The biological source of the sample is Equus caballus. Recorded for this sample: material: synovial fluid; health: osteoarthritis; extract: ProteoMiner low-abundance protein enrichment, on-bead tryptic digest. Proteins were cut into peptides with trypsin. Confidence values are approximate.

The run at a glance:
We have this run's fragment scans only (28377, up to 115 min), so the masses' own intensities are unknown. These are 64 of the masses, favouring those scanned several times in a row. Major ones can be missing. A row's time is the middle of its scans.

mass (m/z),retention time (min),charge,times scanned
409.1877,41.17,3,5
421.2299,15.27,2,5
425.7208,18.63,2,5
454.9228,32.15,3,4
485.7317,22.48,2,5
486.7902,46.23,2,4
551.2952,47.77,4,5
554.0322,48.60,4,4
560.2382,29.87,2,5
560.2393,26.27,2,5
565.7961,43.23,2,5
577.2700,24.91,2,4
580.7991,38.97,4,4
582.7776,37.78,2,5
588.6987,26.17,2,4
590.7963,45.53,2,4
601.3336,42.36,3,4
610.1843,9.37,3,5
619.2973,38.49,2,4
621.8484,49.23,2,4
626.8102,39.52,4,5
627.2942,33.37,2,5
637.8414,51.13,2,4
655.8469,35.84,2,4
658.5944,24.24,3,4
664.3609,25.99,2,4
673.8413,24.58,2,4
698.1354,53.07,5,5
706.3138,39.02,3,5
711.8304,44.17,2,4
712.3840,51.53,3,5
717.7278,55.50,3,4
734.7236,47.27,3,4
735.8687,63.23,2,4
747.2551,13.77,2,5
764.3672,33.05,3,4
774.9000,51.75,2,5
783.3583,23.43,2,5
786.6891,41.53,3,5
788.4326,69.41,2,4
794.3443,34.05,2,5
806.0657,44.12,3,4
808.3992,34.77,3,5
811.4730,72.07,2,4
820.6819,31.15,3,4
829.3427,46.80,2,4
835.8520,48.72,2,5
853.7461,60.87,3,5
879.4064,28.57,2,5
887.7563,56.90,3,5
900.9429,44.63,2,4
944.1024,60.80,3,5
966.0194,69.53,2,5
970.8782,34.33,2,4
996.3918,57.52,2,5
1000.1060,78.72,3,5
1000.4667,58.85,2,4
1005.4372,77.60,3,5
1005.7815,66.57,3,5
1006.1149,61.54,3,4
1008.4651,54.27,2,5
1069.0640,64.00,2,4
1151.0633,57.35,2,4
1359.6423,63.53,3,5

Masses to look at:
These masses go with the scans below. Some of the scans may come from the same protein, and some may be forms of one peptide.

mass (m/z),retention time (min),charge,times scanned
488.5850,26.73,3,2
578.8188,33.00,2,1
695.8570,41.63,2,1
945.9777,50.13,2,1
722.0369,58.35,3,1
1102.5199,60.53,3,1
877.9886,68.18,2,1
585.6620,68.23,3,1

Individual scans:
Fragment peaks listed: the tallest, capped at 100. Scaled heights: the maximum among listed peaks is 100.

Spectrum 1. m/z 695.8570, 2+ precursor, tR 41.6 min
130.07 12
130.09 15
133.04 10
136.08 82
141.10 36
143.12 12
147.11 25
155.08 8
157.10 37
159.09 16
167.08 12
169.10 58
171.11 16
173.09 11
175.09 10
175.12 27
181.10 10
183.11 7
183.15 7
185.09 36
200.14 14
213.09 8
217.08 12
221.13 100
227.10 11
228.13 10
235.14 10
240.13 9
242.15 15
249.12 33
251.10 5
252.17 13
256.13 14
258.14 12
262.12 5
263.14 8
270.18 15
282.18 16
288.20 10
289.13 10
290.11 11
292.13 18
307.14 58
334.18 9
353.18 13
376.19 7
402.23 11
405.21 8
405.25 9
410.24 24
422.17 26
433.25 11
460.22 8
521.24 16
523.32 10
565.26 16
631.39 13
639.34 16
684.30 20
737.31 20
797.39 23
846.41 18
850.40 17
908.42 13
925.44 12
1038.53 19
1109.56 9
Explained peaks: {"y1-NH3": 130.09, "imm C(cam)": 133.04, "imm Y": 136.08, "y1": 147.11, "a2": 157.10, "b2-H2O": 167.08, "b2": 185.09, "internal-SPA": 256.13, "internal-PAL": 282.18, "y2-H2O": 289.13, "y2-NH3": 290.11, "y2": 307.14, "b4": 353.18, "internal-QLY": 405.21, "internal-PALQ": 410.24, "y3": 422.17, "y4": 521.24, "internal-PALQL": 523.32, "y5": 684.30, "y6": 797.39, "y7-NH3": 908.42, "y7": 925.44, "y8": 1038.53, "y9": 1109.56}
What it could be:
1. PSPALQLYVDC[Carbamidomethyl]K - very strong, 99%
Protein: Thrombospondin 3 (THBS3, F6S9T1)

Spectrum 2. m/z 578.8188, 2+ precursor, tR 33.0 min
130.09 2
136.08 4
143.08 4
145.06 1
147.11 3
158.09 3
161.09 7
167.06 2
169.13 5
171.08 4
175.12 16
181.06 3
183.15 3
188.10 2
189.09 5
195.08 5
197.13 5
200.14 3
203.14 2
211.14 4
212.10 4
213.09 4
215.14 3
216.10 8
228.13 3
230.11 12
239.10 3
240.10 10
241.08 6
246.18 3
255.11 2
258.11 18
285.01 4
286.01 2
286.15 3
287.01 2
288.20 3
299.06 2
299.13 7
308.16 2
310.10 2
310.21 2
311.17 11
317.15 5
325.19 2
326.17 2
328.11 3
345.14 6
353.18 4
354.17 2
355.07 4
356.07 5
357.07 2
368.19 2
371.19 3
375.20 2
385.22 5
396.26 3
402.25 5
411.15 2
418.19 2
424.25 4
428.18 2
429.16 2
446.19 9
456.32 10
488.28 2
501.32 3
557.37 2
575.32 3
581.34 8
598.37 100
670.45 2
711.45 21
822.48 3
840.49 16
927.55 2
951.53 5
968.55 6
Explained peaks: {"y1-NH3": 158.09, "a2": 161.09, "internal-PV-CO": 169.13, "b2-H2O": 171.08, "y1": 175.12, "internal-IP-CO": 183.15, "internal-SQ-CO": 188.10, "b2": 189.09, "internal-PV": 197.13, "internal-NI-CO": 200.14, "internal-IP": 211.14, "internal-SQ": 216.10, "internal-NI": 228.13, "internal-QE-H2O": 240.10, "internal-QE": 258.11, "y2": 288.20, "b3-H2O": 299.13, "internal-IPV": 310.21, "internal-PVN": 311.17, "b3": 317.15, "internal-SQE": 345.14, "internal-QEI-H2O": 353.18, "internal-QEI": 371.19, "y3-NH3": 385.22, "y3": 402.25, "a4": 418.19, "internal-IPVN": 424.25, "b4-H2O": 428.18, "b4-NH3": 429.16, "b4": 446.19, "y4": 501.32, "y5-NH3": 581.34, "y5": 598.37, "y6": 711.45, "y7-H2O": 822.48, "y7": 840.49, "y8-NH3": 951.53, "y8": 968.55}
What it could be:
1. TSQEIPVNIR - very strong, 99%
Protein: Cytosolic non-specific dipeptidase (CNDP2, F7B5P1)
Likely interfering peptide: TQEQLTPLVK/2 at m/z 578.83, with y1 147.11, b2 230.11, y2 246.18, y4 456.32, y5 557.37, y6 670.45, y8 927.55

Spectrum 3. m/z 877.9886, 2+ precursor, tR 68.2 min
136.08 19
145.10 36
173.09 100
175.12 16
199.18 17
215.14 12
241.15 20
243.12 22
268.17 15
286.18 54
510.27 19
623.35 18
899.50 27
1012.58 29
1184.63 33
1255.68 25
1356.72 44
Explained peaks: {"imm Y": 136.08, "a2": 145.10, "b2": 173.09, "y1": 175.12, "internal-LT": 215.14, "b3-H2O": 268.17, "b3": 286.18, "y4": 510.27, "y5": 623.35, "y7": 899.50, "y8": 1012.58, "y10": 1184.63, "y11": 1255.68, "y12": 1356.72}
What it could be:
1. TALLTAGDIYLLSTFR - very strong, 99%
Protein: Thrombospondin 3 (THBS3, F6S9T1)

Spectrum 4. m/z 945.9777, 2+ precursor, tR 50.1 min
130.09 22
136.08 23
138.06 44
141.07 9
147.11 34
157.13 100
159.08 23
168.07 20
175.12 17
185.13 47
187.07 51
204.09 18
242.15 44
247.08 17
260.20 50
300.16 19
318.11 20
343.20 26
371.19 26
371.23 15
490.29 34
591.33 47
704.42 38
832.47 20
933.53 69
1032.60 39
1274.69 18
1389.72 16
Explained peaks: {"y1-NH3": 130.09, "y1": 147.11, "a2": 157.13, "internal-GE-CO": 159.08, "b2": 185.13, "internal-GE": 187.07, "b3": 242.15, "internal-MD": 247.08, "y2": 260.20, "internal-IGE": 300.16, "internal-GEM": 318.11, "a4": 343.20, "b4": 371.19, "y3-H2O": 371.23, "y4": 490.29, "y5": 591.33, "y6": 704.42, "y7": 832.47, "y8": 933.53, "y9": 1032.60, "y11": 1274.69, "y12": 1389.72}
What it could be:
1. AIGEMDNQVTQLTTELK - very strong, 99%
Protein: Collectin-11 (COLEC11, A0A5F5PL57)

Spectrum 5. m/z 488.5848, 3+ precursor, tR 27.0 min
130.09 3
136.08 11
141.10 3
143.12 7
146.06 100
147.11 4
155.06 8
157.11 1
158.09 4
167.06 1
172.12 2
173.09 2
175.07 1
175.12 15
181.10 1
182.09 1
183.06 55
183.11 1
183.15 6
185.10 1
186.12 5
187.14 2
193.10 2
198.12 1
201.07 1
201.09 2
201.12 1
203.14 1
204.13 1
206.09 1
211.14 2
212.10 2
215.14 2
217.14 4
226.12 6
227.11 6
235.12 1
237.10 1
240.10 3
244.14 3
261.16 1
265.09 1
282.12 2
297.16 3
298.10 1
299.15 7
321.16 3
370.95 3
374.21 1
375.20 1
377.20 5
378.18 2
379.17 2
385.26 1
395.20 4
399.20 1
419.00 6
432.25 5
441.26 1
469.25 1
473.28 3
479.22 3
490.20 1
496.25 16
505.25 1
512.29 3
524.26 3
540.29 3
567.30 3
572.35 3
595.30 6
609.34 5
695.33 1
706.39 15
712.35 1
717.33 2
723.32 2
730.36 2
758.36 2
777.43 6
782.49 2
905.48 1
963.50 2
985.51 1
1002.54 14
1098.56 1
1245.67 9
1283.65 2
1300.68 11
Explained peaks: nothing assigned
What it could be: none found

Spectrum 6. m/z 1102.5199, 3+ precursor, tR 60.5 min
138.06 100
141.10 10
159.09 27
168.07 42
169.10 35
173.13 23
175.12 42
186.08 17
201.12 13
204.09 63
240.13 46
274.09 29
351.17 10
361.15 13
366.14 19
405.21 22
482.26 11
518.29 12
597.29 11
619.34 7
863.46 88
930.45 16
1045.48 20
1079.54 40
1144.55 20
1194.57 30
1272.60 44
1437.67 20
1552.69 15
Explained peaks: {"internal-PA-CO": 141.10, "imm W": 159.09, "internal-PA": 169.10, "a2": 173.13, "y1": 175.12, "b2": 201.12, "internal-PAA": 240.13, "b3": 361.15, "y3": 405.21, "internal-PAALE": 482.26, "y4": 518.29, "internal-PAALED": 597.29, "y5": 619.34, "y7": 863.46, "b8": 930.45, "b9": 1045.48, "y9": 1079.54, "b10": 1144.55, "y10": 1194.57, "b11": 1272.60, "y12": 1437.67, "y13": 1552.69}
What it could be:
1. TVC[Carbamidomethyl]VYGHLDVQPAALEDGWDSEPFTLTER - very strong, 99%
Protein: Cytosolic non-specific dipeptidase (CNDP2, F7B5P1)

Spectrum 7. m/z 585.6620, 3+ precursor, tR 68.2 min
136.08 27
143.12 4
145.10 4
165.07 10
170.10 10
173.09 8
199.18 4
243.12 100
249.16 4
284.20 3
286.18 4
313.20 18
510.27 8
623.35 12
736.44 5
Same neutral mass as scan 3, at another charge and at about the same time. The peaks in common include scan 3's b2, b3, y4 and y5.
Explained peaks: {"imm Y": 136.08, "a2": 145.10, "b2": 173.09, "b3": 286.18, "y4": 510.27, "y5": 623.35, "y6": 736.44}
What it could be:
1. TALLTAGDIYLLSTFR - strong, 90%
Protein: Thrombospondin 3 (THBS3, F6S9T1)

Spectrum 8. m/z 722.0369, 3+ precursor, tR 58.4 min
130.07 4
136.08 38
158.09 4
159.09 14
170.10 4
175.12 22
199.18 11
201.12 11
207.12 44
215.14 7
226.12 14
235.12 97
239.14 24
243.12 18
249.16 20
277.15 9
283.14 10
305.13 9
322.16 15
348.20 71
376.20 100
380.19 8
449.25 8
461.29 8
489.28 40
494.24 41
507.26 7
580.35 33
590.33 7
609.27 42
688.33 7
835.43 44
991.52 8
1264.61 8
Explained peaks: {"imm Y": 136.08, "y1-NH3": 158.09, "y1": 175.12, "a2": 249.16, "b2": 277.15, "internal-GPQ": 283.14, "y4": 494.24, "y5": 609.27, "b6": 688.33, "y7": 835.43, "y9": 991.52, "y12": 1264.61}
What it could be:
1. LYEGPQLVADSGVIIDTSMR - strong, 90%
Protein: Thrombospondin 3 (THBS3, F6S9T1)

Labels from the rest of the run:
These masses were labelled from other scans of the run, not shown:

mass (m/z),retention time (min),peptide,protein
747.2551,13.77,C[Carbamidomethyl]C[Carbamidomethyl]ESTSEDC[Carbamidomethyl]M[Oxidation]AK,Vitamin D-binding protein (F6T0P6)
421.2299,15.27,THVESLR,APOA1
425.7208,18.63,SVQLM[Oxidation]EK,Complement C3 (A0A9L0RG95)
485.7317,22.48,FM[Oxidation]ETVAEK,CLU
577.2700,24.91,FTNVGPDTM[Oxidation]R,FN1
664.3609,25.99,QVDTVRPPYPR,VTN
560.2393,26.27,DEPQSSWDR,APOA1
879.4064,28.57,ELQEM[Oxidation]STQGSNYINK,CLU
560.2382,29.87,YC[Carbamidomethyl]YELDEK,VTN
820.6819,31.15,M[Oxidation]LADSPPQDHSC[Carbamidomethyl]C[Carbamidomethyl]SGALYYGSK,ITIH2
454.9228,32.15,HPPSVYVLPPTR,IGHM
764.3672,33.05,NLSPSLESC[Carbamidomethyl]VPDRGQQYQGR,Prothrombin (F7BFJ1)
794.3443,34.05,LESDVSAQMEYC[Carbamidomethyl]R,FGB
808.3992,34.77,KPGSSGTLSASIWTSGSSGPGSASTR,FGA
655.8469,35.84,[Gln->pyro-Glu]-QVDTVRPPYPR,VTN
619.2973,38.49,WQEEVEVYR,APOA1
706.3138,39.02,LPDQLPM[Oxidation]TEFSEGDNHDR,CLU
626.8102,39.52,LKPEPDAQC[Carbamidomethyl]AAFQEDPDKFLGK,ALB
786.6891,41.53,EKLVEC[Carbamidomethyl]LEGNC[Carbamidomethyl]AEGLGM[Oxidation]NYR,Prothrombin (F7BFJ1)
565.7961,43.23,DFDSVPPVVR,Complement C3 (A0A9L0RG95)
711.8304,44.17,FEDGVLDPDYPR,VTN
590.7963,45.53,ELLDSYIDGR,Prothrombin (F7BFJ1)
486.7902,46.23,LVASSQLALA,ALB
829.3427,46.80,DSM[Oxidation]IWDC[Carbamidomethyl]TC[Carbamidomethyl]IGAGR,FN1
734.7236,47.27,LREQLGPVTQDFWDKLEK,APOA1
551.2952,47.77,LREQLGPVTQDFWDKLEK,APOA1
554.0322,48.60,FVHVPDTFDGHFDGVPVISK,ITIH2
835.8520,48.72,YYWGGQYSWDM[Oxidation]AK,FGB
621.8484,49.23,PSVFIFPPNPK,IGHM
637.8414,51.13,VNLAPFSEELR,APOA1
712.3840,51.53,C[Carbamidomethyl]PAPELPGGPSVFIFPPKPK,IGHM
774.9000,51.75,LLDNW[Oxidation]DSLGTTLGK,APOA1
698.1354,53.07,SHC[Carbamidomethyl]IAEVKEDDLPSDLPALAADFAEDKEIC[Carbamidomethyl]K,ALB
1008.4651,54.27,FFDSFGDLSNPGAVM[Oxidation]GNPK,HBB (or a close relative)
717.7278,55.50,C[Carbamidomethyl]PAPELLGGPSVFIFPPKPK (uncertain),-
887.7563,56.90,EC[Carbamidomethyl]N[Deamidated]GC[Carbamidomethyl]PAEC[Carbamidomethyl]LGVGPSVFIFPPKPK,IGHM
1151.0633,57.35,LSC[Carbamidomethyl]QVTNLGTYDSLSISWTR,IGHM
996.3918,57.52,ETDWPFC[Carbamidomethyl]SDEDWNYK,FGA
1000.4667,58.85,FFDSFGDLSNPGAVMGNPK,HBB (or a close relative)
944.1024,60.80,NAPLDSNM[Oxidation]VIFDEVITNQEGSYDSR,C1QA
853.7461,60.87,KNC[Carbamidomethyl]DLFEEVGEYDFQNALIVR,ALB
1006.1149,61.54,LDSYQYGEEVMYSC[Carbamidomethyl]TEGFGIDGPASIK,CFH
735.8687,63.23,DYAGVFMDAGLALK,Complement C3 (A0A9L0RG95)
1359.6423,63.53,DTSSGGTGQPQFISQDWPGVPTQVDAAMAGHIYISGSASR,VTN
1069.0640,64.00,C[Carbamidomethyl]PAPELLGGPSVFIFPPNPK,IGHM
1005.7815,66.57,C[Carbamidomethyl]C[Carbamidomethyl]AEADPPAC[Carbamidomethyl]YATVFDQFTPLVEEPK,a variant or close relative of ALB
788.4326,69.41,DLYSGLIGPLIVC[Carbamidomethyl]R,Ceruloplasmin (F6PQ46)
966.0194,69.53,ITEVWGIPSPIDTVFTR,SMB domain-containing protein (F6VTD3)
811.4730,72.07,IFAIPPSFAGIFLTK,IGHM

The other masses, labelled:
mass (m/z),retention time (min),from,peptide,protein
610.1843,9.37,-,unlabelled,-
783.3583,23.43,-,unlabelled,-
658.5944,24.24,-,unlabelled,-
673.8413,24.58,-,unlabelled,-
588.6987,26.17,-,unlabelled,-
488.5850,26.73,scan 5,unlabelled,-
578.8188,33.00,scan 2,TSQEIPVNIR,CNDP2
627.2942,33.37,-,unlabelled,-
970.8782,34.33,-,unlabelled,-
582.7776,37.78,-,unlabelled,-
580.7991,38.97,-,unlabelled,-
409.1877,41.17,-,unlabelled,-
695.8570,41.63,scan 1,PSPALQLYVDC[Carbamidomethyl]K,THBS3
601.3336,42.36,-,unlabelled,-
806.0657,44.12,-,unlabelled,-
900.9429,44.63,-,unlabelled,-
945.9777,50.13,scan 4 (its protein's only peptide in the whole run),AIGEMDNQVTQLTTELK,COLEC11 (rests on one peptide)
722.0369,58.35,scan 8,LYEGPQLVADSGVIIDTSMR,THBS3
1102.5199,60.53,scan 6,TVC[Carbamidomethyl]VYGHLDVQPAALEDGWDSEPFTLTER,CNDP2
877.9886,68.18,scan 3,TALLTAGDIYLLSTFR,THBS3
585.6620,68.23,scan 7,TALLTAGDIYLLSTFR,THBS3
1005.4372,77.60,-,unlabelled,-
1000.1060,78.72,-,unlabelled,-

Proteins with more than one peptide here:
- Scans 1, 3, 7 and 8: 3 peptides of Thrombospondin 3 (THBS3, F6S9T1). These scans cover residues 48-63, 135-146 and 868-887 of its 930 residues.
- Scans 2 and 6: 2 peptides of Cytosolic non-specific dipeptidase (CNDP2, F7B5P1). These scans cover residues 93-121 and 150-159 of its 475 residues.